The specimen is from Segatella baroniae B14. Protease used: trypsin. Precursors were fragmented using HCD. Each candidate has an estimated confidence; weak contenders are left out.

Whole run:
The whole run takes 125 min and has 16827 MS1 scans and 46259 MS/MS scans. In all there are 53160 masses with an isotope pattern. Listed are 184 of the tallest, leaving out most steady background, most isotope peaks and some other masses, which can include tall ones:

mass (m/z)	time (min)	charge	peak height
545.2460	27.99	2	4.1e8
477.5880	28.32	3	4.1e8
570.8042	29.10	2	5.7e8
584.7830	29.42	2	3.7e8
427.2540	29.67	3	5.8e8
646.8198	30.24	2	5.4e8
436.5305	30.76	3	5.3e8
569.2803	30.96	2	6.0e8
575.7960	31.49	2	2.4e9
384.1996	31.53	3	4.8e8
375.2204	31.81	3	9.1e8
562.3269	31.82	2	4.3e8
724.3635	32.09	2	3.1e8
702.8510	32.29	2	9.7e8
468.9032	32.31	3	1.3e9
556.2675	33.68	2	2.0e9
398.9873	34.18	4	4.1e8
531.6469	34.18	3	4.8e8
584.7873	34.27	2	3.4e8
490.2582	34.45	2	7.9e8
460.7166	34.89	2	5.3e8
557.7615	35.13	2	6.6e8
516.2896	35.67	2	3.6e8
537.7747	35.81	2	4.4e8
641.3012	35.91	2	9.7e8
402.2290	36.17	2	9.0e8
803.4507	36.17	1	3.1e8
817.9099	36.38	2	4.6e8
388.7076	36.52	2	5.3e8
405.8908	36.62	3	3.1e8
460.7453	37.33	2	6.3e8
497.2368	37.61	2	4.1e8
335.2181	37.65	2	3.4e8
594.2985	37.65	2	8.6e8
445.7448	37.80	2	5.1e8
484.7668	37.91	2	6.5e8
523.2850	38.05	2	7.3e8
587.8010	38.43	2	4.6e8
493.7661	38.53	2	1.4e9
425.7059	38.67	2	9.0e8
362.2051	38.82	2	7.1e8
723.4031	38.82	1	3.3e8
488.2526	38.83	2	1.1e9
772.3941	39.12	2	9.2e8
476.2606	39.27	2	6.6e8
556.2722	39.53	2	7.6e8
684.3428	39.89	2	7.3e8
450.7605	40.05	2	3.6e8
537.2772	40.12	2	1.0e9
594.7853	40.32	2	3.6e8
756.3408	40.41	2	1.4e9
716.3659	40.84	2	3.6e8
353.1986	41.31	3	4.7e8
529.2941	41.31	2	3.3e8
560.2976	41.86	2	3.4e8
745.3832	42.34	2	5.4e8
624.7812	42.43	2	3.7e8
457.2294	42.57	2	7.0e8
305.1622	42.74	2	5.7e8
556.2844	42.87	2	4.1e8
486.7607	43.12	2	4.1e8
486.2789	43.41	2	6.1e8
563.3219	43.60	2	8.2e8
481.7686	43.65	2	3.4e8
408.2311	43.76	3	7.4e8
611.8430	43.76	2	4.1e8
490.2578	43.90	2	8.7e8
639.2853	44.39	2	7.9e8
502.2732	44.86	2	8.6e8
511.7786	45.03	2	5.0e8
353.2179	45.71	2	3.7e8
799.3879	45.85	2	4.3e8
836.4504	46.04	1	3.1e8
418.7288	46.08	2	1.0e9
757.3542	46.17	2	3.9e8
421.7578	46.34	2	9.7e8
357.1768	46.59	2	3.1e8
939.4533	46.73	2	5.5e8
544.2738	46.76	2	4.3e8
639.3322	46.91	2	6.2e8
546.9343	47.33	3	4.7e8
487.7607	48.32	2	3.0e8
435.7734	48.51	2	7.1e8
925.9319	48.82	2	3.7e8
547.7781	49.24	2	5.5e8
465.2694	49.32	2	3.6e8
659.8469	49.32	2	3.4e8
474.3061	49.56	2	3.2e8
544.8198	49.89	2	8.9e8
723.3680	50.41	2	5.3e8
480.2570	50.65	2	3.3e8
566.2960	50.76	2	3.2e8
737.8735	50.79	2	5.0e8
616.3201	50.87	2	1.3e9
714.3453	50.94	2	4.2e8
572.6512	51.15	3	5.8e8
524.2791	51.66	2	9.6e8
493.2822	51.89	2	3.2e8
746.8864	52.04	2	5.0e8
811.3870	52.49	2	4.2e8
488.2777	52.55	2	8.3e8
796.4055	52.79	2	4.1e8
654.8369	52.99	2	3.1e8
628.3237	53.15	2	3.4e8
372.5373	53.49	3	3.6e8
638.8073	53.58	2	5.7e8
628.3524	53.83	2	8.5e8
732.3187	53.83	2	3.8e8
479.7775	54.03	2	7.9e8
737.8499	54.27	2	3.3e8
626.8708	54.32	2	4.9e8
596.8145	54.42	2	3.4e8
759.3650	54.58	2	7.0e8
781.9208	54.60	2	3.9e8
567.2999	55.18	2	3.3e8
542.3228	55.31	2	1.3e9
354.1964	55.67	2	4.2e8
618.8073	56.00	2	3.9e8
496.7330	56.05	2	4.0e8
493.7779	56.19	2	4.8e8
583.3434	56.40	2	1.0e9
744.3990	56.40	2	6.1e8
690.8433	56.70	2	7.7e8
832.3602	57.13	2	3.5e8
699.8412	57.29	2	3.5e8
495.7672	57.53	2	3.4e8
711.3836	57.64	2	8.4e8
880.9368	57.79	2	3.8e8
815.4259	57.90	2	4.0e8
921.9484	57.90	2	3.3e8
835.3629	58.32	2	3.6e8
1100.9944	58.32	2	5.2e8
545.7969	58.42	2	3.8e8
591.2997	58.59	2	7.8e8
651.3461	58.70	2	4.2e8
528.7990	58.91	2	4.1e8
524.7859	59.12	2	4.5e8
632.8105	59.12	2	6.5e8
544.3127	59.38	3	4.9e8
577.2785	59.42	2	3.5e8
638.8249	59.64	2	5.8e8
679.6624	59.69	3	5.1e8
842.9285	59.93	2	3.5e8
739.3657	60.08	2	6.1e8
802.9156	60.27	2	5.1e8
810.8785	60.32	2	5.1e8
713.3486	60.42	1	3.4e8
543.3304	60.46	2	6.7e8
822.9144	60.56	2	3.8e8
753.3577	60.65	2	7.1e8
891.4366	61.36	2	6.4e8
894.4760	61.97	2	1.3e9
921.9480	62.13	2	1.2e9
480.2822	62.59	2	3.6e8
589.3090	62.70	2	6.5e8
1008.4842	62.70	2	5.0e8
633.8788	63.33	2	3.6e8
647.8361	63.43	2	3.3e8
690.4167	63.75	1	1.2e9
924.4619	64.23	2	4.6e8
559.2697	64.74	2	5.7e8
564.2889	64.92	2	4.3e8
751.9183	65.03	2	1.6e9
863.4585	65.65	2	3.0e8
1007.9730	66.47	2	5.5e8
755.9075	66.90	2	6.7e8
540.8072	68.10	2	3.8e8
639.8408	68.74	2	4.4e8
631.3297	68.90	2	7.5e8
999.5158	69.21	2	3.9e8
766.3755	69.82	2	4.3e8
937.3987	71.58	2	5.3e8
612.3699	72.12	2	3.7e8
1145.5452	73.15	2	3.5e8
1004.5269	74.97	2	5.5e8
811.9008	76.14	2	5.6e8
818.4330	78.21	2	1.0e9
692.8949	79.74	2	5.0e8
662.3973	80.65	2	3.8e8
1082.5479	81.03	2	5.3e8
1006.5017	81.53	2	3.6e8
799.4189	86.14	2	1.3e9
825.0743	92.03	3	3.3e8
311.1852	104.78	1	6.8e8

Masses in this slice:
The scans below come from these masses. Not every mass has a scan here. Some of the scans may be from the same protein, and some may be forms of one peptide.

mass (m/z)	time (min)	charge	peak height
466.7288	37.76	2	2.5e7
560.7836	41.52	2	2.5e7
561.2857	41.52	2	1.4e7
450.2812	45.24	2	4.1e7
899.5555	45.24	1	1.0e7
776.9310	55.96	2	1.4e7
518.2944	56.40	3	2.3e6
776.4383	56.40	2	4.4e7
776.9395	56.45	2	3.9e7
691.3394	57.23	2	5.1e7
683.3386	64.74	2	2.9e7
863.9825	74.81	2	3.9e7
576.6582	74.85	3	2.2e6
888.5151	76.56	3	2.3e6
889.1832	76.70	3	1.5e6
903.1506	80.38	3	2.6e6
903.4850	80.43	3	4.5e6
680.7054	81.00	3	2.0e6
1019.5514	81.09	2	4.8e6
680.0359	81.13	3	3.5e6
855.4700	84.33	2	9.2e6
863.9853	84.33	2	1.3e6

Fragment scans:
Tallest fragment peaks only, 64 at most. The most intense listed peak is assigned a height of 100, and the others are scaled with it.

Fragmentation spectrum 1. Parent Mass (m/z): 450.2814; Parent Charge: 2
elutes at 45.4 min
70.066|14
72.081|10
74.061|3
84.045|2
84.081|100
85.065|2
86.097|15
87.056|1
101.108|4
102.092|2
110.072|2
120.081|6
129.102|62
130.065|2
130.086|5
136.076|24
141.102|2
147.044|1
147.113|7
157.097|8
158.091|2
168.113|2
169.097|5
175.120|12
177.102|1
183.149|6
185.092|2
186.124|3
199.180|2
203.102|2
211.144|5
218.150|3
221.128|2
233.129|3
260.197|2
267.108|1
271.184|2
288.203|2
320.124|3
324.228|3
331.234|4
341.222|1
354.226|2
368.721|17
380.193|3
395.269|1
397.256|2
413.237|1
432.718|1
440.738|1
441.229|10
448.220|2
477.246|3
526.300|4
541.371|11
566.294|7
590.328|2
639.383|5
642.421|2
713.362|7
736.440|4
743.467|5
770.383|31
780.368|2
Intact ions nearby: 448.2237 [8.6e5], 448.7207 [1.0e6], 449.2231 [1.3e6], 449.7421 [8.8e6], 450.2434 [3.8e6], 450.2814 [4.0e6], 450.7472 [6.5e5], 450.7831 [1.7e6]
Possible identities:
1) GVTTPIIAK [near certain]
Matched peaks: 84.081 = immonium K-NH3, 129.102 = a2, 86.097 = immonium L/I, 70.066 = immonium P, 541.371 = y5, 72.081 = immonium V, 157.097 = b2, 147.113 = y1, 130.086 = y1-NH3, 743.467 = y7, 101.108 = immonium K, 331.234 = y3, 218.150 = y2, 74.061 = immonium T, 324.228 = int. PII, 642.421 = y6, 413.237 = int. TTPI
Apparently also in the isolation window: KGFDYLR (2+, m/z 449.74): 175.120 = y1, 186.124 = b2, 288.203 = y2, 448.220 = b4, 566.294 = y4, 713.362 = y5, 770.383 = y6

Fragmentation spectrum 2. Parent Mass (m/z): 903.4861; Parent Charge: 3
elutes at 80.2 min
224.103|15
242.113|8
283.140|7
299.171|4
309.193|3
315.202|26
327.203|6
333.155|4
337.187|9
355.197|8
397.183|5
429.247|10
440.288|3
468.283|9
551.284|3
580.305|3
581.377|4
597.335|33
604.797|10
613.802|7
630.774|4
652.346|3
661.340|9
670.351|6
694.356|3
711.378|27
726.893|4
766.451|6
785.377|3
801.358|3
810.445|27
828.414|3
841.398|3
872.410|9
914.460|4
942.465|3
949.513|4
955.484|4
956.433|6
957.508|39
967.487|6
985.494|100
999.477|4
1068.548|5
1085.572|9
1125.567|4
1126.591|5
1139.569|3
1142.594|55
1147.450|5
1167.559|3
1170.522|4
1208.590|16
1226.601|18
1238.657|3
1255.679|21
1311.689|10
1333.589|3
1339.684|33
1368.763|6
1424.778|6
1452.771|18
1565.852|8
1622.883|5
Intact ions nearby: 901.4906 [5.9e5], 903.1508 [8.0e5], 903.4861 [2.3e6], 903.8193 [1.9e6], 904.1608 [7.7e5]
Possible identities:
1) AAEELRDSIPGSIILGQFVNPANPAK isolated at M+1 [near certain]
Matched peaks: 985.494 = b9, 1142.594 = y11, 957.508 = y9, 597.335 = y6, 1339.684 = b13, 711.378 = y7, 810.445 = y8, 315.202 = y3, 1255.679 = y12, 1452.771 = b14, 1226.601 = b12, 1208.590 = b12-H2O, 224.103 = int. PGS-H2O, 604.797 = b12-H2O^2, 429.247 = y4, 1311.689 = a13, 1085.572 = y10, 468.283 = int. PGSII, 661.340 = b13-H2O^2, 872.410 = b8, 355.197 = int. SIPG, 242.113 = int. PGS, 1565.852 = b15, 283.140 = int. NPA, 613.802 = b12^2, 1368.763 = y13, 1424.778 = a14, 670.351 = b6, 967.487 = b9-H2O, 1068.548 = y10-NH3, 1622.883 = b16, 397.183 = int. NPAN, 1125.567 = y11-NH3, 299.171 = y6^2, 726.893 = b14^2, 333.155 = int. GQF, 580.305 = y6-NH3, 694.356 = y7-NH3, 1238.657 = y12-NH3, 1139.569 = b11, 652.346 = b6-H2O, 785.377 = b7

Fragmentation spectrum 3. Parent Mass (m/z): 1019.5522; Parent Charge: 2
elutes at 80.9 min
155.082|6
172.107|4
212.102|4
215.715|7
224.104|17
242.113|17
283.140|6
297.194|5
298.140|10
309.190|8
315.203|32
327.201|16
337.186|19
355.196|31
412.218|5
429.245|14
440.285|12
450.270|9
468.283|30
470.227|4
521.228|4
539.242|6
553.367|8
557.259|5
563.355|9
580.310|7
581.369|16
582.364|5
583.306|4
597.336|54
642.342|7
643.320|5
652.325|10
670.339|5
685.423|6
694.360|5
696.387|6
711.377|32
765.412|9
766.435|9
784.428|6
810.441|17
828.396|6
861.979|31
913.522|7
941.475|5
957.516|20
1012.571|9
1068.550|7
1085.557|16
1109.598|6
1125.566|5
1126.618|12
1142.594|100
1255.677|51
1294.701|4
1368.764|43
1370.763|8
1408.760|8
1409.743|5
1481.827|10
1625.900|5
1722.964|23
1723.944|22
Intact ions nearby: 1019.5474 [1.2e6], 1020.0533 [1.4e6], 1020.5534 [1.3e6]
Possible identities:
1) DSIPGSIILGQFVNPANPAK [near certain]
Matched peaks: 1142.594 = y11, 597.336 = y6, 1255.677 = y12, 1368.764 = y13, 711.377 = y7, 315.203 = y3, 355.196 = int. SIPG, 861.979 = y17^2, 468.283 = int. PGSII, 1722.964 = y17, 957.516 = y9, 224.104 = int. PGS-H2O, 810.441 = y8, 242.113 = int. PGS, 581.369 = int. PGSIIL, 429.245 = y4, 652.325 = b7-H2O, 298.140 = b3-H2O, 765.412 = b8-H2O, 1068.550 = y10-NH3, 580.310 = y6-NH3, 642.342 = a7, 155.082 = int. PG, 539.242 = b6-H2O, 283.140 = int. NPA, 1625.900 = y16, 1125.566 = y11-NH3, 297.194 = y3-H2O, 670.339 = b7, 412.218 = y4-NH3, 557.259 = b6, 470.227 = b5, 212.102 = int. NP

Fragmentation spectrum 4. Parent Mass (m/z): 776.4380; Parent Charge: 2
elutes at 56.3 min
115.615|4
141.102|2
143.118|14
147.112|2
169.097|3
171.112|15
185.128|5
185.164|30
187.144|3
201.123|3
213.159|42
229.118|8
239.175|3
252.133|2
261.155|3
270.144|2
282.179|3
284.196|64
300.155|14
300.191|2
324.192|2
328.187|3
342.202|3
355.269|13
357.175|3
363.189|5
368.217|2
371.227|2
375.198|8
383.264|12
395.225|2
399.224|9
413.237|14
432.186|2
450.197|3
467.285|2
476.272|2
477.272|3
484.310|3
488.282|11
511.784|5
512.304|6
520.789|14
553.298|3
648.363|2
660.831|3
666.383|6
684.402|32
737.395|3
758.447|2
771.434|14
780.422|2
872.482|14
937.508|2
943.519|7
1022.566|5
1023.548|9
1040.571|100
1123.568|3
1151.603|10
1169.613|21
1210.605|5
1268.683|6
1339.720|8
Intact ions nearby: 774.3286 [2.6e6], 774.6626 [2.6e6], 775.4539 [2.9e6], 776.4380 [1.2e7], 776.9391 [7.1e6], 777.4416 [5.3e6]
Possible identities:
1) VIAVEPATSPVLNGGK [near certain]
Matched peaks: 1040.571 = y11, 284.196 = b3, 213.159 = b2, 684.402 = y7, 185.164 = a2, 1169.613 = y12, 171.112 = int. AV, 520.789 = y11^2, 143.118 = int. AV-CO, 771.434 = y8, 413.237 = int. IAVE, 872.482 = y9, 300.155 = int. AVE, 355.269 = a4, 383.264 = b4, 488.282 = y5, 1151.603 = y12-H2O, 1023.548 = y11-NH3, 1339.720 = y14, 229.118 = int. VE, 375.198 = y4, 943.519 = y10, 1268.683 = y13, 512.304 = b5, 511.784 = y11-H2O^2, 185.128 = int. IA, 1022.566 = y11-H2O, 201.123 = int. VE-CO, 169.097 = int. PA, 553.298 = int. PATSPV, 484.310 = a5, 357.175 = int. PATS, 261.155 = y3, 270.144 = int. PAT, 147.112 = y1, 252.133 = int. PAT-H2O, 141.102 = int. PA-CO
Apparently also in the isolation window: TLQSGESIQSLYAR (2+, m/z 776.90): 737.395 = y6, 937.508 = y8, 1123.568 = y10, 1210.605 = y11

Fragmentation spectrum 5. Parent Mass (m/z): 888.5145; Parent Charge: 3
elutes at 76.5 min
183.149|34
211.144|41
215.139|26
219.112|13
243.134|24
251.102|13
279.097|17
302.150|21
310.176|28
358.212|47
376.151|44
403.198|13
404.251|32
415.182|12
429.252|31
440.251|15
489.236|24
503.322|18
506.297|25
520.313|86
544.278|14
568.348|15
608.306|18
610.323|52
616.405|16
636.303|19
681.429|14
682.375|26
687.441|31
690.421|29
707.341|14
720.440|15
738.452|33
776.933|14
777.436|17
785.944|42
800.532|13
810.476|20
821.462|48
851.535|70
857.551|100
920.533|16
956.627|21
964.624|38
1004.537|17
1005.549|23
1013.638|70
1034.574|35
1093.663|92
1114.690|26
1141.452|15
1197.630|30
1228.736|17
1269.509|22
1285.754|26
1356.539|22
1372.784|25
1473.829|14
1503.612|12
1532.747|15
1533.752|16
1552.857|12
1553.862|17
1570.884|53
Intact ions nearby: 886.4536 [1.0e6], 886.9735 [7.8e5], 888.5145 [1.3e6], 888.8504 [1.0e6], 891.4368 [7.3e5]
Possible identities:
1) GLLKPGATIIEPTSGNTGVGLALVSAVK [near certain]
Matched peaks: 857.551 = y9, 1093.663 = b11, 851.535 = b9, 1013.638 = y11, 1570.884 = y17, 785.944 = y17^2, 964.624 = b10, 738.452 = b8, 404.251 = y4, 687.441 = y7, 1285.754 = y14, 215.139 = int. TI, 1114.690 = y12, 1372.784 = y15, 243.134 = int. IE, 1005.549 = y21-NH3^2, 956.627 = y10, 503.322 = y5, 777.436 = y17-NH3^2, 1553.862 = y17-NH3, 1228.736 = y13, 616.405 = y6, 720.440 = b8-H2O, 440.251 = int. PGATI, 1473.829 = y16, 776.933 = y17-H2O^2, 800.532 = y8, 1552.857 = y17-H2O, 415.182 = int. EPTS

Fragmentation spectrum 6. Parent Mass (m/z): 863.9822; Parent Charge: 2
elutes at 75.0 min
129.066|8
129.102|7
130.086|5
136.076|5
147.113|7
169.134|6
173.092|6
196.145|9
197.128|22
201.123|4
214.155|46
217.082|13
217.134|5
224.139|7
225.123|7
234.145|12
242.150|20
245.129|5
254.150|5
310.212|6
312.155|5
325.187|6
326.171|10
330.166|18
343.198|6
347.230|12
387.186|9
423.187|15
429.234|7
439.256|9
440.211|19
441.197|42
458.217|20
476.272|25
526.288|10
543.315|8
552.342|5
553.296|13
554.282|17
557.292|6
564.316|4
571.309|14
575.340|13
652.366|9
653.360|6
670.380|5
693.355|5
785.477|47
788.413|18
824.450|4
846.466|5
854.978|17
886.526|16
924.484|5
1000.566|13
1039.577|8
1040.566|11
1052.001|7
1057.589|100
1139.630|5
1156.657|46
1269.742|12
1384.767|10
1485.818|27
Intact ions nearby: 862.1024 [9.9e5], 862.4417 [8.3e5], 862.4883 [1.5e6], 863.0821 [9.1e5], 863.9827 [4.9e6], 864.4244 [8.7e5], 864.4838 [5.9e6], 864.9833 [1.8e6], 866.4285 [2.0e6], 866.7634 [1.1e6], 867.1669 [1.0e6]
Possible identities:
1) QITDLVGNTPLVELSK [near certain]
Matched peaks: 1057.589 = y10, 785.477 = y7, 1156.657 = y11, 214.155 = a2, 441.197 = b4-NH3, 1485.818 = y14, 476.272 = y4, 242.150 = b2, 440.211 = b4-H2O, 330.166 = int. ITD, 554.282 = b5-NH3, 854.978 = prec-H2O^2, 886.526 = y8, 571.309 = b5, 1000.566 = y9, 217.082 = int. TD, 575.340 = y5, 553.296 = b5-H2O, 234.145 = y2, 347.230 = y3, 1269.742 = y12, 1040.566 = y10-NH3, 1384.767 = y13, 326.171 = b3-NH3, 439.256 = int. PLVE, 652.366 = b6-H2O, 543.315 = a5, 1039.577 = y10-H2O, 129.102 = y1-H2O, 147.113 = y1, 225.123 = b2-NH3, 224.139 = b2-H2O, 429.234 = int. TDLV, 343.198 = b3, 325.187 = b3-H2O, 310.212 = int. PLV, 670.380 = b6, 552.342 = int. PLVEL, 1139.630 = y11-NH3, 924.484 = b9-H2O, 312.155 = int. ITD-H2O, 130.086 = y1-NH3, 201.123 = int. LS

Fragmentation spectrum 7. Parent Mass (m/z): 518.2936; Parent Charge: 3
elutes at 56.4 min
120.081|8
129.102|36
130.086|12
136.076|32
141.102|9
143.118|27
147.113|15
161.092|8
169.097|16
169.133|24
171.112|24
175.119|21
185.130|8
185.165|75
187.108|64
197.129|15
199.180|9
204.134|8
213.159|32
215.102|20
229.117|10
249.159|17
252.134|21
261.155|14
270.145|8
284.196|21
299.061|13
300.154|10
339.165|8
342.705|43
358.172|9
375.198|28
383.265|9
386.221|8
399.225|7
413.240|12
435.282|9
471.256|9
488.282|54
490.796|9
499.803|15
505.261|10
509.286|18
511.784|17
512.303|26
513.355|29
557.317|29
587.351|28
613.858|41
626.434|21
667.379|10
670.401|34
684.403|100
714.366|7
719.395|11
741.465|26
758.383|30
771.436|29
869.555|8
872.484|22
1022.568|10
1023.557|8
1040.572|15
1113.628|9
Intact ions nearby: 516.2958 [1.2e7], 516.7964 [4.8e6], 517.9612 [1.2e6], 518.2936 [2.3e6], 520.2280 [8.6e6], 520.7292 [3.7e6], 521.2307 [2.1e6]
Possible identities:
1) VIAVEPATSPVLNGGK isolated at M+1 [near certain]
Matched peaks: 684.403 = y7, 185.165 = a2, 187.108 = y2-NH3, 488.282 = y5, 342.705 = y7^2, 129.102 = y1-H2O, 213.159 = b2, 771.436 = y8, 587.351 = y6, 375.198 = y4, 143.118 = int. AV-CO, 512.303 = b5, 171.112 = int. AV, 169.133 = int. PV-CO, 872.484 = y9, 252.134 = int. PAT-H2O, 284.196 = b3, 511.784 = y11-H2O^2, 169.097 = int. PA, 197.129 = int. PV, 147.113 = y1, 1040.572 = y11, 261.155 = y3, 413.240 = int. IAVE, 130.086 = y1-NH3, 229.117 = int. VE, 1022.568 = y11-H2O, 300.154 = int. AVE, 667.379 = y7-NH3, 358.172 = y4-NH3, 141.102 = int. PA-CO, 471.256 = y5-NH3, 383.265 = b4, 204.134 = y2, 270.145 = int. PAT, 185.130 = int. IA, 386.221 = y8^2

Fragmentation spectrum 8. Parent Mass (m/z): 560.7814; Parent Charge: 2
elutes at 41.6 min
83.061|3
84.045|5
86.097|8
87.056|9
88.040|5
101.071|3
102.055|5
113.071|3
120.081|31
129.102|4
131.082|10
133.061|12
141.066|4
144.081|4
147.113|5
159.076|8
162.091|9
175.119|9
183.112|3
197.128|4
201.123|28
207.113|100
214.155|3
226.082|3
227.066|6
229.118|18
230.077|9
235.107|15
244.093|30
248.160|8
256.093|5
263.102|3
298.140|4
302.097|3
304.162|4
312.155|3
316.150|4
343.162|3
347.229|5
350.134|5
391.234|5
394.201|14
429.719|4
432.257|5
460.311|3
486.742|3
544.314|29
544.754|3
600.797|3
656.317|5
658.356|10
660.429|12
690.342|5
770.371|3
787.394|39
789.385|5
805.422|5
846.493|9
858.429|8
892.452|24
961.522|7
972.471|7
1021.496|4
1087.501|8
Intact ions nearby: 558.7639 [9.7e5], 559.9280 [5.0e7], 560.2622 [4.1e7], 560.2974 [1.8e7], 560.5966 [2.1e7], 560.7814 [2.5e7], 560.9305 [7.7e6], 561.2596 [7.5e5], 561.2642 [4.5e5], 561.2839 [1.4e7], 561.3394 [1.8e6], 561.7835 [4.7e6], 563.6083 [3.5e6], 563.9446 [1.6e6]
Possible identities:
1) VESFNPGGSVK [very likely]
Matched peaks: 120.081 = immonium F, 544.314 = y6, 201.123 = a2, 892.452 = y9, 229.118 = b2, 658.356 = y7, 87.056 = immonium N, 102.055 = immonium E, 147.113 = y1, 805.422 = y8, 84.045 = immonium E-H2O, 1021.496 = y10, 298.140 = b3-H2O, 316.150 = b3, 129.102 = y1-H2O
Apparently also in the isolation window: ASDGEVTLVTK (2+, m/z 560.30): 159.076 = b2, 248.160 = y2, 347.229 = y3, 460.311 = y4, 660.429 = y6, 846.493 = y8, 961.522 = y9

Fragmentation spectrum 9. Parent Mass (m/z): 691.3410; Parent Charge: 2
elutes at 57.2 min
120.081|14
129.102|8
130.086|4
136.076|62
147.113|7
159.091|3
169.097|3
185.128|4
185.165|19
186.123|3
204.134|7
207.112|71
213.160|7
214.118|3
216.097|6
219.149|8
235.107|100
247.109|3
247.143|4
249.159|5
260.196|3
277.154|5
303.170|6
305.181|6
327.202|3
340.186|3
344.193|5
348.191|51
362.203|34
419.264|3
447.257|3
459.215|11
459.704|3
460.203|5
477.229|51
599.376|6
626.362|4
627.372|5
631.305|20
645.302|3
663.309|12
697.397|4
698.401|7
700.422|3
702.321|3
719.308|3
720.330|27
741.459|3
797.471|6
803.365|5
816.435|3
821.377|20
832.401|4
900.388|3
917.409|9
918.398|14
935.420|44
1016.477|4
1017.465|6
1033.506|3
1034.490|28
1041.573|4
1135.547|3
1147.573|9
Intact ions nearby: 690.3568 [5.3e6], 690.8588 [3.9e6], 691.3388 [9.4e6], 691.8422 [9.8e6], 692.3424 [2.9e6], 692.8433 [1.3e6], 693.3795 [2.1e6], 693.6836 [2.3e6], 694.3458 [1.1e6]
Possible identities:
1) IAFAM[Oxidation]IEDAEQK [toss-up]
Matched peaks: 120.081 = immonium F, 129.102 = y1-H2O, 147.113 = y1, 185.128 = b2, 832.401 = y7, 130.086 = y1-NH3, 719.308 = y6

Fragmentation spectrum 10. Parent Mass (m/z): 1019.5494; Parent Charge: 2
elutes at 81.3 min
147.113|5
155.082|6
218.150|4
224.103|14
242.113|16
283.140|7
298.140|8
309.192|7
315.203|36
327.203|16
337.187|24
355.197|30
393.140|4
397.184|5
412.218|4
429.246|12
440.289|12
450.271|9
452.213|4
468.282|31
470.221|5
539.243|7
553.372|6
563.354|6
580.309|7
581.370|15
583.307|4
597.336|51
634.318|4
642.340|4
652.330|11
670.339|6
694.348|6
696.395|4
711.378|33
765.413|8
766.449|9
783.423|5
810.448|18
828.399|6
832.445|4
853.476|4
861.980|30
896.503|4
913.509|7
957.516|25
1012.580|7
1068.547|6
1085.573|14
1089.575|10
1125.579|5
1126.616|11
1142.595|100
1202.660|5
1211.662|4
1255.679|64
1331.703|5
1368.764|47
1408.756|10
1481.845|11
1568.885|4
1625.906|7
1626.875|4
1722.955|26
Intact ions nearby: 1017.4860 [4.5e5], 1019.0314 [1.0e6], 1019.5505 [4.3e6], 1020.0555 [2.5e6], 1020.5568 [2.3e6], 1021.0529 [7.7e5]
The same precursor as scan 3 and at about the same time. Shared peaks include that scan's y8, y9, y11, y12, y13, y16, y17 and y17^2.
Possible identities:
1) DSIPGSIILGQFVNPANPAK [near certain]
Matched peaks: 1142.595 = y11, 1255.679 = y12, 597.336 = y6, 1368.764 = y13, 315.203 = y3, 711.378 = y7, 468.282 = int. PGSII, 861.980 = y17^2, 355.197 = int. SIPG, 1722.955 = y17, 957.516 = y9, 810.448 = y8, 242.113 = int. PGS, 581.370 = int. PGSIIL, 224.103 = int. PGS-H2O, 1085.573 = y10, 429.246 = y4, 1481.845 = y14, 652.330 = b7-H2O, 765.413 = b8-H2O, 298.140 = b3-H2O, 539.243 = b6-H2O, 1625.906 = y16, 580.309 = y6-NH3, 283.140 = int. NPA, 1068.547 = y10-NH3, 155.082 = int. PG, 670.339 = b7, 694.348 = y7-NH3, 1125.579 = y11-NH3, 783.423 = b8, 147.113 = y1, 470.221 = b5, 397.184 = int. NPAN, 412.218 = y4-NH3, 218.150 = y2, 896.503 = b9, 452.213 = b5-H2O, 1568.885 = y15
Apparently also in the isolation window: LTYNDVEIGSITVNEELK (2+, m/z 1019.03): 832.445 = y7, 1089.575 = y10, 1202.660 = y11, 1331.703 = y12

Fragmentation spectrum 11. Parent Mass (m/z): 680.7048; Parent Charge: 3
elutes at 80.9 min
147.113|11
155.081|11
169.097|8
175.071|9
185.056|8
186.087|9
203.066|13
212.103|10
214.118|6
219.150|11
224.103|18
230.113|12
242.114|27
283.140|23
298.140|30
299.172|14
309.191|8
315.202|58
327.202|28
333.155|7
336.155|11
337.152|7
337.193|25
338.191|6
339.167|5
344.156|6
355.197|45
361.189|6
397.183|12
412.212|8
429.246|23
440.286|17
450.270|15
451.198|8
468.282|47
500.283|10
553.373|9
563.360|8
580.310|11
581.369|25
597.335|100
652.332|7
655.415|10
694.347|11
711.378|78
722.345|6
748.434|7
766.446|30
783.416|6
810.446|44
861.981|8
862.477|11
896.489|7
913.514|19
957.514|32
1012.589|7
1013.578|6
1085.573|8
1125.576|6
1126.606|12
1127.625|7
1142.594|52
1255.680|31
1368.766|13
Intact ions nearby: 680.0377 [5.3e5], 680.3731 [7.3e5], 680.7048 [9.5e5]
Possible identities:
1) DSIPGSIILGQFVNPANPAK isolated at M+2 [near certain]
Matched peaks: 597.335 = y6, 711.378 = y7, 315.202 = y3, 1142.594 = y11, 468.282 = int. PGSII, 355.197 = int. SIPG, 810.446 = y8, 957.514 = y9, 1255.680 = y12, 298.140 = b3-H2O, 242.114 = int. PGS, 581.369 = int. PGSIIL, 283.140 = int. NPA, 429.246 = y4, 224.103 = int. PGS-H2O, 299.172 = y6^2, 1368.766 = y13, 203.066 = b2, 397.183 = int. NPAN, 694.347 = y7-NH3, 155.081 = int. PG, 862.477 = y17^2 13C, 147.113 = y1, 580.310 = y6-NH3, 500.283 = y5, 212.103 = int. NP, 175.071 = a2, 186.087 = int. GQ, 1085.573 = y10, 169.097 = int. PA, 861.981 = y17^2, 185.056 = b2-H2O, 333.155 = int. GQF, 652.332 = b7-H2O, 1125.576 = y11-NH3, 214.118 = int. VN, 361.189 = int. FVN

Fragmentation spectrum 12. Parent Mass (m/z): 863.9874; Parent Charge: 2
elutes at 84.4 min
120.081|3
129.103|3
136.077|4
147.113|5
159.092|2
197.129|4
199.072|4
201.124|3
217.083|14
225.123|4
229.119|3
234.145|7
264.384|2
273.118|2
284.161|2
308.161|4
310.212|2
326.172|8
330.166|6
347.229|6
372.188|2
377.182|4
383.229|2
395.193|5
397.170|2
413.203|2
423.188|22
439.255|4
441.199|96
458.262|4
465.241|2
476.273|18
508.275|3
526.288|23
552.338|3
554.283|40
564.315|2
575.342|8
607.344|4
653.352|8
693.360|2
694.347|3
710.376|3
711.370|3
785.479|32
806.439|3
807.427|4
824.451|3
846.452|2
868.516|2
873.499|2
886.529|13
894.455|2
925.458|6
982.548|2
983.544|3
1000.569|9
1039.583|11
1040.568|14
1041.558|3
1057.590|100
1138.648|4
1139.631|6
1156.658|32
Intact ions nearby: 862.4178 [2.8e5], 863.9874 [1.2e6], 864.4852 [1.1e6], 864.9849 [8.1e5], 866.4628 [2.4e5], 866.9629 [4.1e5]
The same precursor as scan 6, but 9 min later. The peaks in common include scan 6's y3, y4, y5, y7, y8, y9, y10 and y11.
Possible identities:
1) QITDLVGNTPLVELSK [very likely]
Matched peaks: 1057.590 = y10, 441.199 = b4-NH3, 554.283 = b5-NH3, 785.479 = y7, 1156.658 = y11, 476.273 = y4, 1040.568 = y10-NH3, 217.083 = int. TD, 886.529 = y8, 1039.583 = y10-H2O, 1000.569 = y9, 653.352 = b6-NH3, 575.342 = y5, 326.172 = b3-NH3, 234.145 = y2, 330.166 = int. ITD, 925.458 = b9-NH3, 347.229 = y3, 1139.631 = y11-NH3, 147.113 = y1, 225.123 = b2-NH3, 1138.648 = y11-H2O, 458.262 = y4-H2O, 439.255 = int. PLVE, 199.072 = int. TD-H2O, 129.103 = y1-H2O, 229.119 = int. DL, 983.544 = y9-NH3, 710.376 = b7-NH3, 201.124 = int. LS, 552.338 = int. PLVEL, 310.212 = int. PLV, 868.516 = y8-H2O, 372.188 = int. VGNT, 273.118 = int. GNT

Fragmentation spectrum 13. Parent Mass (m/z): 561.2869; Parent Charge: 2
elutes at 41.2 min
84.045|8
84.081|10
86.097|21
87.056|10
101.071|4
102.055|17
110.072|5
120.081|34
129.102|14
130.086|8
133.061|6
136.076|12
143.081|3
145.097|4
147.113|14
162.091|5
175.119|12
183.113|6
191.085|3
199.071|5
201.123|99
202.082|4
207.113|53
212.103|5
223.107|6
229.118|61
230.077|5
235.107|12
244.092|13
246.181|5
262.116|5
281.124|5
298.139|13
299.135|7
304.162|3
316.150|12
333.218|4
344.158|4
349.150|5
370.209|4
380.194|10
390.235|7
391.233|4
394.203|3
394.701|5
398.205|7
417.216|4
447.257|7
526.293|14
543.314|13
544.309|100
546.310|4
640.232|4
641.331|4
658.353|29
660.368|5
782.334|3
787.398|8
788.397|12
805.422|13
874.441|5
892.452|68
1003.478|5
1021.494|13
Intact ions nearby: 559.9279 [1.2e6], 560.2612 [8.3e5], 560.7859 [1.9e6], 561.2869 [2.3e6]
Possible identities:
1) VESFNPGGSVK isolated at M+1 [near certain]
Matched peaks: 544.309 = y6, 201.123 = a2, 892.452 = y9, 229.118 = b2, 207.113 = int. SF-CO, 120.081 = immonium F, 658.353 = y7, 102.055 = immonium E, 129.102 = y1-H2O, 147.113 = y1, 526.293 = y6-H2O, 805.422 = y8, 298.139 = b3-H2O, 1021.494 = y10, 235.107 = int. SF, 316.150 = b3, 788.397 = y8-NH3, 84.081 = immonium K-NH3, 87.056 = immonium N, 84.045 = immonium E-H2O, 130.086 = y1-NH3, 447.257 = y5, 299.135 = int. PGGS, 390.235 = y4, 398.205 = int. PGGSV, 1003.478 = y10-H2O, 246.181 = y2, 349.150 = int. SFN, 212.103 = int. NP, 262.116 = int. FN, 394.701 = y8-NH3^2, 874.441 = y9-H2O, 202.082 = int. GGS, 641.331 = y7-NH3, 333.218 = y3

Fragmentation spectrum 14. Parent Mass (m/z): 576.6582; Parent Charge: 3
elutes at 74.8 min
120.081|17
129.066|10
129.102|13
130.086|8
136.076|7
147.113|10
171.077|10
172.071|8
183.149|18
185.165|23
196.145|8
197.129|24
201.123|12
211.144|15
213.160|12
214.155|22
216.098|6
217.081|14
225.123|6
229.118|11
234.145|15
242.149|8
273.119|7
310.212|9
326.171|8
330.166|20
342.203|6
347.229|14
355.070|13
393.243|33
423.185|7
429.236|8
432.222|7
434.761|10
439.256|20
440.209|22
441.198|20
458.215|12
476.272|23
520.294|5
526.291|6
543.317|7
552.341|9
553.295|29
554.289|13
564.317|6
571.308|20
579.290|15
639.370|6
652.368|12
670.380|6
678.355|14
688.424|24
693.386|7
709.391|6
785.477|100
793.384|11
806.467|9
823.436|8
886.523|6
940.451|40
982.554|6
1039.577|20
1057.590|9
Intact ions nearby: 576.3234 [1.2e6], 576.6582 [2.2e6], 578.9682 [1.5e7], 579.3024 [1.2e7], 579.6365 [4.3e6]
Possible identities:
1) QITDLVGNTPLVELSK isolated at M+1 [near certain]
Matched peaks: 785.477 = y7, 393.243 = y7^2, 553.295 = b5-H2O, 688.424 = y6, 476.272 = y4, 185.165 = int. LV-CO, 214.155 = a2, 330.166 = int. ITD, 1039.577 = y10-H2O, 571.308 = b5, 441.198 = b4-NH3, 439.256 = int. PLVE, 183.149 = int. PL-CO, 211.144 = int. PL, 234.145 = y2, 347.229 = y3, 217.081 = int. TD, 129.102 = y1-H2O, 652.368 = b6-H2O, 201.123 = int. LS, 213.160 = int. LV, 229.118 = int. DL, 434.761 = y8-H2O^2, 147.113 = y1, 1057.590 = y10, 310.212 = int. PLV, 552.341 = int. PLVEL, 242.149 = b2, 172.071 = int. GN, 326.171 = b3-NH3, 130.086 = y1-NH3, 823.436 = b8-H2O, 429.236 = int. TDLV, 543.317 = a5, 273.119 = int. GNT, 670.380 = b6, 225.123 = b2-NH3, 886.523 = y8, 709.391 = b7-H2O, 982.554 = y9-H2O, 216.098 = int. NT, 639.370 = int. PLVELS, 342.203 = int. LVE, 520.294 = y10-H2O^2

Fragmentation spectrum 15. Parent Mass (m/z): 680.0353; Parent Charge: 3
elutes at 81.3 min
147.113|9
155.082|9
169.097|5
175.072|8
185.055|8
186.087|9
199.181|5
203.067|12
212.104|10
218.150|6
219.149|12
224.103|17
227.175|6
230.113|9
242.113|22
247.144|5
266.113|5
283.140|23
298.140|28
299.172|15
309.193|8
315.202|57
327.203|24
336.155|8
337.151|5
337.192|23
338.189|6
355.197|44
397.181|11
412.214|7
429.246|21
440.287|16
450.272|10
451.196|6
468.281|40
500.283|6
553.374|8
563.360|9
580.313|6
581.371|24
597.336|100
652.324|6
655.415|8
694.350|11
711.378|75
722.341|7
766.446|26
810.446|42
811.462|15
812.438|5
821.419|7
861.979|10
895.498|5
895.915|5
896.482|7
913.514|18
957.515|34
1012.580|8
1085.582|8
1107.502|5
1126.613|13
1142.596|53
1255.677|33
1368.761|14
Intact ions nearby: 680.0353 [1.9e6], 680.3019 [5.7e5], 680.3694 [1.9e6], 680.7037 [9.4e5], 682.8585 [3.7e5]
Same neutral mass as scan 10, in a different charge state and at about the same time. Recurring here: scan 10's y7, y8, y9, y10, y11, y12, y13 and y17^2.
Possible identities:
1) DSIPGSIILGQFVNPANPAK [near certain]
Matched peaks: 597.336 = y6, 711.378 = y7, 315.202 = y3, 1142.596 = y11, 355.197 = int. SIPG, 810.446 = y8, 468.281 = int. PGSII, 957.515 = y9, 1255.677 = y12, 298.140 = b3-H2O, 283.140 = int. NPA, 242.113 = int. PGS, 429.246 = y4, 224.103 = int. PGS-H2O, 299.172 = y6^2, 1368.761 = y13, 219.149 = int. FV-CO, 203.067 = b2, 397.181 = int. NPAN, 694.350 = y7-NH3, 212.104 = int. NP, 861.979 = y17^2, 147.113 = y1, 186.087 = int. GQ, 155.082 = int. PG, 1085.582 = y10, 175.072 = a2, 185.055 = b2-H2O, 218.150 = y2, 580.313 = y6-NH3, 652.324 = b7-H2O, 500.283 = y5, 227.175 = int. II, 169.097 = int. PA, 199.181 = int. II-CO, 247.144 = int. FV

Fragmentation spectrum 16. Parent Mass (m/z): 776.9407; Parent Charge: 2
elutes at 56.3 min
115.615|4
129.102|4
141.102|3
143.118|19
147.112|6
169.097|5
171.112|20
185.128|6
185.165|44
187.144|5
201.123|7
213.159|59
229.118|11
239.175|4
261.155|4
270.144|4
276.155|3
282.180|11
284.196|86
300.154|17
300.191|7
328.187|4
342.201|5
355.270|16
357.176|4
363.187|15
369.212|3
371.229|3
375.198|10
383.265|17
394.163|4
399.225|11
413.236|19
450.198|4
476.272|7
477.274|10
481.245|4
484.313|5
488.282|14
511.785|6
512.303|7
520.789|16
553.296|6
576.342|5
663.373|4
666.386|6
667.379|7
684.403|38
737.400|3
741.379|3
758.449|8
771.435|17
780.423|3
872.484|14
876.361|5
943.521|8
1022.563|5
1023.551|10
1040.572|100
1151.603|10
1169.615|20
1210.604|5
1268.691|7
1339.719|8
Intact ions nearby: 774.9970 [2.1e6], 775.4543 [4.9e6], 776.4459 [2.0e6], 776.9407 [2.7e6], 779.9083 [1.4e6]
Possible identities:
1) VIAVEPATSPVLNGGK isolated at M+1 [near certain]
Matched peaks: 1040.572 = y11, 284.196 = b3, 213.159 = b2, 185.165 = a2, 684.403 = y7, 171.112 = int. AV, 1169.615 = y12, 143.118 = int. AV-CO, 413.236 = int. IAVE, 300.154 = int. AVE, 383.265 = b4, 771.435 = y8, 355.270 = a4, 520.789 = y11^2, 488.282 = y5, 872.484 = y9, 229.118 = int. VE, 375.198 = y4, 1151.603 = y12-H2O, 1023.551 = y11-NH3, 1339.719 = y14, 943.521 = y10, 512.303 = b5, 1268.691 = y13, 667.379 = y7-NH3, 201.123 = int. VE-CO, 185.128 = int. IA, 147.112 = y1, 511.785 = y11-H2O^2, 553.296 = int. PATSPV, 169.097 = int. PA, 1022.563 = y11-H2O, 484.313 = a5, 129.102 = y1-H2O, 261.155 = y3, 357.176 = int. PATS, 270.144 = int. PAT, 141.102 = int. PA-CO

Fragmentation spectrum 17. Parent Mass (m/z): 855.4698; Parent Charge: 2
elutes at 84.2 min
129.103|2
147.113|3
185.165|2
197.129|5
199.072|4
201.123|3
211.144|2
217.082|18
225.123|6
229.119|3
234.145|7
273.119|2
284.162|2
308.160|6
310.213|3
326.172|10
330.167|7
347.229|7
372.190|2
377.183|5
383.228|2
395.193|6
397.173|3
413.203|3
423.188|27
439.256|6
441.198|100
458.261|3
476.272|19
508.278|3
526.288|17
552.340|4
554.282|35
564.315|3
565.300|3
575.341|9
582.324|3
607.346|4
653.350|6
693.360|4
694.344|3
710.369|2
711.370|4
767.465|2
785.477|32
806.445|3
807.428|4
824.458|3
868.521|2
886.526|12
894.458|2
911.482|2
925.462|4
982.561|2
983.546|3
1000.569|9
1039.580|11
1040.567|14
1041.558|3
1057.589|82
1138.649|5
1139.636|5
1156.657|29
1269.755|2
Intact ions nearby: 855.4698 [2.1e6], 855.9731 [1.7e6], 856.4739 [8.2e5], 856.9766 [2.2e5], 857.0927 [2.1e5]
Relative to scan 6, this peptide measures about 17.02 Da lighter. Recurring here: that scan's y3, y4, y5, y7, y8, y9, y10 and y11. Shifted by that mass: scan 6's b2 to 225.123, b3 to 326.172, b5 to 554.282, b6 to 653.350.
Possible identities:
1) [Gln->pyro-Glu]-QITDLVGNTPLVELSK [near certain]
Matched peaks: 441.198 = b4, 1057.589 = y10, 554.282 = b5, 785.477 = y7, 1156.657 = y11, 423.188 = b4-H2O, 476.272 = y4, 217.082 = int. TD, 526.288 = a5, 1040.567 = y10-NH3, 886.526 = y8, 1039.580 = y10-H2O, 326.172 = b3, 1000.569 = y9, 575.341 = y5, 234.145 = y2, 347.229 = y3, 330.167 = int. ITD, 225.123 = b2, 653.350 = b6, 308.160 = b3-H2O, 439.256 = int. PLVE, 1139.636 = y11-NH3, 1138.649 = y11-H2O, 197.129 = a2, 925.462 = b9, 552.340 = int. PLVEL, 199.072 = int. TD-H2O, 458.261 = y4-H2O, 201.123 = int. LS, 983.546 = y9-NH3, 413.203 = a4, 229.119 = int. DL, 147.113 = y1, 310.213 = int. PLV, 273.119 = int. GNT, 211.144 = int. PL, 982.561 = y9-H2O, 710.369 = b7, 129.103 = y1-H2O, 372.190 = int. VGNT, 868.521 = y8-H2O, 767.465 = y7-H2O

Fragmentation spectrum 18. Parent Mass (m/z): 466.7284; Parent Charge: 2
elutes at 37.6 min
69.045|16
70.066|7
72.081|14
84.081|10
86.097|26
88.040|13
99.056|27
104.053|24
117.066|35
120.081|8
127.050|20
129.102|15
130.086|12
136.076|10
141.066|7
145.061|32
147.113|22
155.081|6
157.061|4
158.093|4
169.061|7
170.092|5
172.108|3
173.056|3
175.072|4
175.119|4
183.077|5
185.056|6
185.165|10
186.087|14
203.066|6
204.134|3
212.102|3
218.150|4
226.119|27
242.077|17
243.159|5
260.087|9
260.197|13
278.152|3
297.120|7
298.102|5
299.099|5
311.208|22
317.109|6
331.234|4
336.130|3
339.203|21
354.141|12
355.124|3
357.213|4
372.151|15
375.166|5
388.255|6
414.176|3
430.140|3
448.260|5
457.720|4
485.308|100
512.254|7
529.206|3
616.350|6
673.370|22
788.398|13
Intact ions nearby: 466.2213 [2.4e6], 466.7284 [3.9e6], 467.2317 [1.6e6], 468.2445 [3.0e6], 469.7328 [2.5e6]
Possible identities:
1) GSDGMPGAIK [near certain]
Matched peaks: 485.308 = y5, 117.066 = a2, 145.061 = b2, 226.119 = int. PGA, 86.097 = immonium L/I, 104.053 = immonium M, 147.113 = y1, 673.370 = y7, 339.203 = int. PGAI, 127.050 = b2-H2O, 242.077 = b3-H2O, 129.102 = y1-H2O, 788.398 = y8, 88.040 = immonium D, 260.197 = y2, 130.086 = y1-NH3, 84.081 = immonium K-NH3, 260.087 = b3, 70.066 = immonium P, 388.255 = y4, 185.056 = int. SD-H2O, 155.081 = int. PG, 616.350 = y6, 203.066 = int. SD, 317.109 = b4, 243.159 = y5^2, 299.099 = b4-H2O, 331.234 = y3, 457.720 = prec-H2O^2, 175.072 = int. SD-CO, 430.140 = b5-H2O, 173.056 = int. DG

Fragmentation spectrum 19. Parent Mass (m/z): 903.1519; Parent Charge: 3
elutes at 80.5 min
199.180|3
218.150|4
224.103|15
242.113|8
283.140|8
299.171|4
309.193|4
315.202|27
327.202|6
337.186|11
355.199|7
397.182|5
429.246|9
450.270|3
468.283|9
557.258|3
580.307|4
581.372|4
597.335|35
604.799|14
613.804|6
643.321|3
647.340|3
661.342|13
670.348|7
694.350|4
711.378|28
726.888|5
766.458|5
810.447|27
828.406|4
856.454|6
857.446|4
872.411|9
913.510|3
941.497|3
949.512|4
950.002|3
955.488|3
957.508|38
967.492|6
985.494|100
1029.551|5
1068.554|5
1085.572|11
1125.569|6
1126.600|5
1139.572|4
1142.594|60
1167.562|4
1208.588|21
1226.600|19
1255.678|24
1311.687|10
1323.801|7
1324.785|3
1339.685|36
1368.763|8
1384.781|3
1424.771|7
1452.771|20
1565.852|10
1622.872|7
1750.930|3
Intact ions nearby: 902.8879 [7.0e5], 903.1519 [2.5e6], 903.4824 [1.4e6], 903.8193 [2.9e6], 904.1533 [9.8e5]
Against scan 3, this peptide measures about 669.34 Da heavier. The peaks in common include scan 3's y4, y6, y7, y8, y9, y11, y12 and y13. Shifted by that mass: scan 3's b5 to 1139.572 (b11 here), b6 to 1226.600 (b12 here), b7 to 1339.685 (b13 here).
Possible identities:
1) AAEELRDSIPGSIILGQFVNPANPAK [near certain]
Matched peaks: 985.494 = b9, 1142.594 = y11, 957.508 = y9, 1339.685 = b13, 597.335 = y6, 711.378 = y7, 315.202 = y3, 810.447 = y8, 1255.678 = y12, 1208.588 = b12-H2O, 1452.771 = b14, 1226.600 = b12, 224.103 = int. PGS-H2O, 604.799 = b12-H2O^2, 661.342 = b13-H2O^2, 1085.572 = y10, 1311.687 = a13, 1565.852 = b15, 468.283 = int. PGSII, 429.246 = y4, 872.411 = b8, 283.140 = int. NPA, 242.113 = int. PGS, 1368.763 = y13, 355.199 = int. SIPG, 670.348 = b6, 1622.872 = b16, 1424.771 = a14, 613.804 = b12^2, 967.492 = b9-H2O, 1125.569 = y11-NH3, 726.888 = b14^2, 1068.554 = y10-NH3, 397.182 = int. NPAN, 299.171 = y6^2, 1139.572 = b11, 694.350 = y7-NH3, 580.307 = y6-NH3, 949.512 = b18^2, 218.150 = y2, 1750.930 = b17

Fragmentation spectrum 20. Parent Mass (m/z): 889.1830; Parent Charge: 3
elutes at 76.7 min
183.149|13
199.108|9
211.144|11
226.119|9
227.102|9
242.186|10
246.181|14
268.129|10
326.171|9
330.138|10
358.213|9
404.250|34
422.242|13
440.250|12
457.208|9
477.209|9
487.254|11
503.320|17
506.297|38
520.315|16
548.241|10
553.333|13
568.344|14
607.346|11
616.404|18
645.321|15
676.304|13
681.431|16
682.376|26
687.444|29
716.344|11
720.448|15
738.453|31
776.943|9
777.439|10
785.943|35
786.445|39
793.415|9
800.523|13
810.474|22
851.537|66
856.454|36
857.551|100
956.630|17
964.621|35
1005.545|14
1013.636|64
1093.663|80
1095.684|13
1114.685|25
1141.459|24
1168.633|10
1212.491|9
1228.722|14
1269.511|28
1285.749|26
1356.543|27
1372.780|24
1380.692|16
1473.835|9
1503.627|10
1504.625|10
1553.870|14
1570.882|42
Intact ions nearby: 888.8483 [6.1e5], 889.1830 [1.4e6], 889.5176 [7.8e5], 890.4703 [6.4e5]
Possible identities:
1) GLLKPGATIIEPTSGNTGVGLALVSAVK isolated at M+2 [near certain]
Matched peaks: 857.551 = y9, 1093.663 = b11, 851.537 = b9, 1013.636 = y11, 1570.882 = y17, 786.445 = y17^2 13C, 964.621 = b10, 785.943 = y17^2, 404.250 = y4, 738.453 = b8, 687.444 = y7, 1285.749 = y14, 1114.685 = y12, 1372.780 = y15, 616.404 = y6, 503.320 = y5, 720.448 = b8-H2O, 1228.722 = y13, 246.181 = y2, 553.333 = int. PGATII, 800.523 = y8, 440.250 = int. PGATI, 777.439 = y17-NH3^2, 242.186 = int. LK, 457.208 = int. PTSGN, 226.119 = int. PGA, 1473.835 = y16, 776.943 = y17-H2O^2, 199.108 = int. PT, 227.102 = int. EP

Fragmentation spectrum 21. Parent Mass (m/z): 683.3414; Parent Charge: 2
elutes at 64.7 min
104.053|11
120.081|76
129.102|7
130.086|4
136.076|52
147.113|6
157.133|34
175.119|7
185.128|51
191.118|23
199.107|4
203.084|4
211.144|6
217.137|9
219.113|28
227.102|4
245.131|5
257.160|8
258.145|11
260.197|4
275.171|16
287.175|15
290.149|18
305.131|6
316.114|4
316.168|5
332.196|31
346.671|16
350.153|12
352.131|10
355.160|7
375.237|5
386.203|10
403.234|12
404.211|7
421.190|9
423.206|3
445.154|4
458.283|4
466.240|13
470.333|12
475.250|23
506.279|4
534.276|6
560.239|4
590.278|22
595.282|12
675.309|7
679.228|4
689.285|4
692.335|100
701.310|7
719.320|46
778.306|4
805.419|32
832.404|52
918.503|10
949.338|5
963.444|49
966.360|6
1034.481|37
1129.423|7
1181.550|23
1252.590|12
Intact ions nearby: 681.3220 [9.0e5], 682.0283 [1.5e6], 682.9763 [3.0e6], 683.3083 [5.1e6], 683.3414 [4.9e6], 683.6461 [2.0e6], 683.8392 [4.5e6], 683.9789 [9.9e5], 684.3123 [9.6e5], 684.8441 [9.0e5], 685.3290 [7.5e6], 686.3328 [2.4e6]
Possible identities:
1) IAFAMIEDAEQK [near certain]
Matched peaks: 120.081 = immonium F, 832.404 = y7, 185.128 = b2, 963.444 = y8, 719.320 = y6, 1034.481 = y9, 157.133 = a2, 332.196 = b3, 219.113 = int. AF, 475.250 = y4, 1181.550 = y10, 191.118 = int. AF-CO, 590.278 = y5, 290.149 = int. AFA, 275.171 = y2, 403.234 = b4, 1252.590 = y11, 350.153 = int. FAM, 258.145 = y2-NH3, 104.053 = immonium M, 386.203 = y3-H2O, 217.137 = int. MI-CO, 421.190 = int. AFAM, 257.160 = y2-H2O, 129.102 = y1-H2O, 701.310 = y6-H2O, 404.211 = y3, 147.113 = y1, 534.276 = b5, 245.131 = int. MI, 316.168 = int. AMI, 375.237 = a4, 130.086 = y1-NH3, 316.114 = int. EDA, 445.154 = int. EDAE, 203.084 = int. AM, 506.279 = a5
Apparently also in the isolation window: MGYVDNDGNYIIPEQYR (3+, m/z 682.98): 175.119 = y1, 352.131 = b3, 466.240 = y3, 595.282 = y4, 692.335 = y5, 805.419 = y6, 918.503 = y7, 966.360 = b9, 1129.423 = b10

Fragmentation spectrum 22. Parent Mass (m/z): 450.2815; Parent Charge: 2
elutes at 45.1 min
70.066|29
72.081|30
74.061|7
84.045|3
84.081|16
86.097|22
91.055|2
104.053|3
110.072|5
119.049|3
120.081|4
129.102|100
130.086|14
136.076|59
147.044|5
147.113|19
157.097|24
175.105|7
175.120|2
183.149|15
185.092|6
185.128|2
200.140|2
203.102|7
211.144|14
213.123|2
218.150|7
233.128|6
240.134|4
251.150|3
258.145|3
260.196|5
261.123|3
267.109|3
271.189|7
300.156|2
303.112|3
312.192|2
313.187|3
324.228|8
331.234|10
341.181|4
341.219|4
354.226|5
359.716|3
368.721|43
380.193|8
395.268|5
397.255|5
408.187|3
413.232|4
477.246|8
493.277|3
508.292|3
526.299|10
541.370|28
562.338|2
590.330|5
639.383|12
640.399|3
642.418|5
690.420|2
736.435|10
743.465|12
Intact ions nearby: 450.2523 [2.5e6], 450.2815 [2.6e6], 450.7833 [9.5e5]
The same precursor as scan 1 and at about the same time. Recurring here: that scan's b2, y1, y2, y3, y5, y6 and y7.
Possible identities:
1) GVTTPIIAK [near certain]
Matched peaks: 129.102 = a2, 72.081 = immonium V, 70.066 = immonium P, 541.370 = y5, 157.097 = b2, 86.097 = immonium L/I, 147.113 = y1, 84.081 = immonium K-NH3, 183.149 = int. PI-CO, 211.144 = int. PI, 130.086 = y1-NH3, 743.465 = y7, 331.234 = y3, 324.228 = int. PII, 218.150 = y2, 74.061 = immonium T, 271.189 = y5^2, 203.102 = int. TT, 185.092 = int. TT-H2O, 642.418 = y6, 395.268 = int. PIIA, 341.181 = b4-H2O, 240.134 = b3-H2O, 258.145 = b3, 312.192 = int. TPI, 185.128 = int. IA, 300.156 = int. TTP, 200.140 = y2-H2O

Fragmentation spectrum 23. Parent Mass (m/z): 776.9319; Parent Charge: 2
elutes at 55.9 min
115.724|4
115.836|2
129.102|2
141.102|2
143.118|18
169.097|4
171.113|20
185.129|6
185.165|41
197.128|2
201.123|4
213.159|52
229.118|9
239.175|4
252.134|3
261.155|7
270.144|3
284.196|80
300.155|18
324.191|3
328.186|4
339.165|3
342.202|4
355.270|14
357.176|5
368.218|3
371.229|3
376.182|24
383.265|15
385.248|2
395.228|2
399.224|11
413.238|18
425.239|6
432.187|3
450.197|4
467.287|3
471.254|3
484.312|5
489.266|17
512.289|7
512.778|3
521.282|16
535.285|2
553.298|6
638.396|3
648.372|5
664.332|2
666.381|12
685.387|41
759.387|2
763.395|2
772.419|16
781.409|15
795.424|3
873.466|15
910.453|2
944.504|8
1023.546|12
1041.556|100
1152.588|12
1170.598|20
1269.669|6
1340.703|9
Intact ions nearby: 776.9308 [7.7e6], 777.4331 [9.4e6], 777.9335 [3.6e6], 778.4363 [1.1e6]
Relative to scan 4, the neutral mass is about 0.99 Da heavier. Shared peaks include that scan's b2, b3, b4 and y3. Shifted by that mass: that scan's y4 to 376.182, y5 to 489.266, y7 to 685.387, y8 to 772.419, y9 to 873.466.
Possible identities:
1) VIAVEPATSPVLN[Deamidated]GGK [near certain]
Matched peaks: 1041.556 = y11, 284.196 = b3, 213.159 = b2, 185.165 = a2, 685.387 = y7, 376.182 = y4, 171.113 = int. AV, 1170.598 = y12, 413.238 = int. IAVE, 143.118 = int. AV-CO, 300.155 = int. AVE, 489.266 = y5, 772.419 = y8, 521.282 = y11^2, 383.265 = b4, 873.466 = y9, 355.270 = a4, 1152.588 = y12-H2O, 1023.546 = y11-H2O, 229.118 = int. VE, 1340.703 = y14, 944.504 = y10, 261.155 = y3, 1269.669 = y13, 553.298 = int. PATSPV, 425.239 = int. PVLN[Deamidated], 185.129 = int. IA, 357.176 = int. PATS, 169.097 = int. PA, 328.186 = int. VLN[Deamidated], 201.123 = int. VE-CO, 270.144 = int. PAT, 252.134 = int. PAT-H2O, 141.102 = int. PA-CO, 197.128 = int. PV, 129.102 = y1-H2O

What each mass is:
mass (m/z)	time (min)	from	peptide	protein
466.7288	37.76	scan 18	GSDGMPGAIK	cysK
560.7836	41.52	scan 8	VESFNPGGSVK	cysK
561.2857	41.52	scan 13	VESFNPGGSVK isolated at M+1	cysK
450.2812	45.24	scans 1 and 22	GVTTPIIAK	cysK
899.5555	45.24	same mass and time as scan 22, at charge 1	GVTTPIIAK	cysK
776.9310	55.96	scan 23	VIAVEPATSPVLN[Deamidated]GGK	cysK
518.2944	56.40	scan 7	VIAVEPATSPVLNGGK isolated at M+1	cysK
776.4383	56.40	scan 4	VIAVEPATSPVLNGGK	cysK
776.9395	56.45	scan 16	VIAVEPATSPVLNGGK isolated at M+1	cysK
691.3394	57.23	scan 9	IAFAM[Oxidation]IEDAEQK (uncertain)	cysK, if the peptide is right
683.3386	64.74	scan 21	IAFAMIEDAEQK	cysK
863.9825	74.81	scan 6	QITDLVGNTPLVELSK	cysK
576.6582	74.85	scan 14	QITDLVGNTPLVELSK isolated at M+1	cysK
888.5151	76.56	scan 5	GLLKPGATIIEPTSGNTGVGLALVSAVK	cysK
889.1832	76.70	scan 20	GLLKPGATIIEPTSGNTGVGLALVSAVK isolated at M+2	cysK
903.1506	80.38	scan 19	AAEELRDSIPGSIILGQFVNPANPAK	cysK
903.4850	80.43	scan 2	AAEELRDSIPGSIILGQFVNPANPAK isolated at M+1	cysK
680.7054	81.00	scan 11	DSIPGSIILGQFVNPANPAK isolated at M+2	cysK
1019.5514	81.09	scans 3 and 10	DSIPGSIILGQFVNPANPAK	cysK
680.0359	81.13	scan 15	DSIPGSIILGQFVNPANPAK	cysK
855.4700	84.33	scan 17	[Gln->pyro-Glu]-QITDLVGNTPLVELSK	cysK
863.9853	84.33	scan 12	QITDLVGNTPLVELSK	cysK

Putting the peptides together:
- Scans 1, 2, 3, 4, 5, 6, 7, 8, 10, 11, 12, 13, 14, 15, 16, 17, 18, 19, 20, 21, 22 and 23: 9 peptides of Cysteine synthase (cysK, D8DV72, Segatella baroniae). These scans cover residues 7-22, 28-47, 50-89, 121-156 and 202-217 of its 315 residues. Scan 9 may belong here too.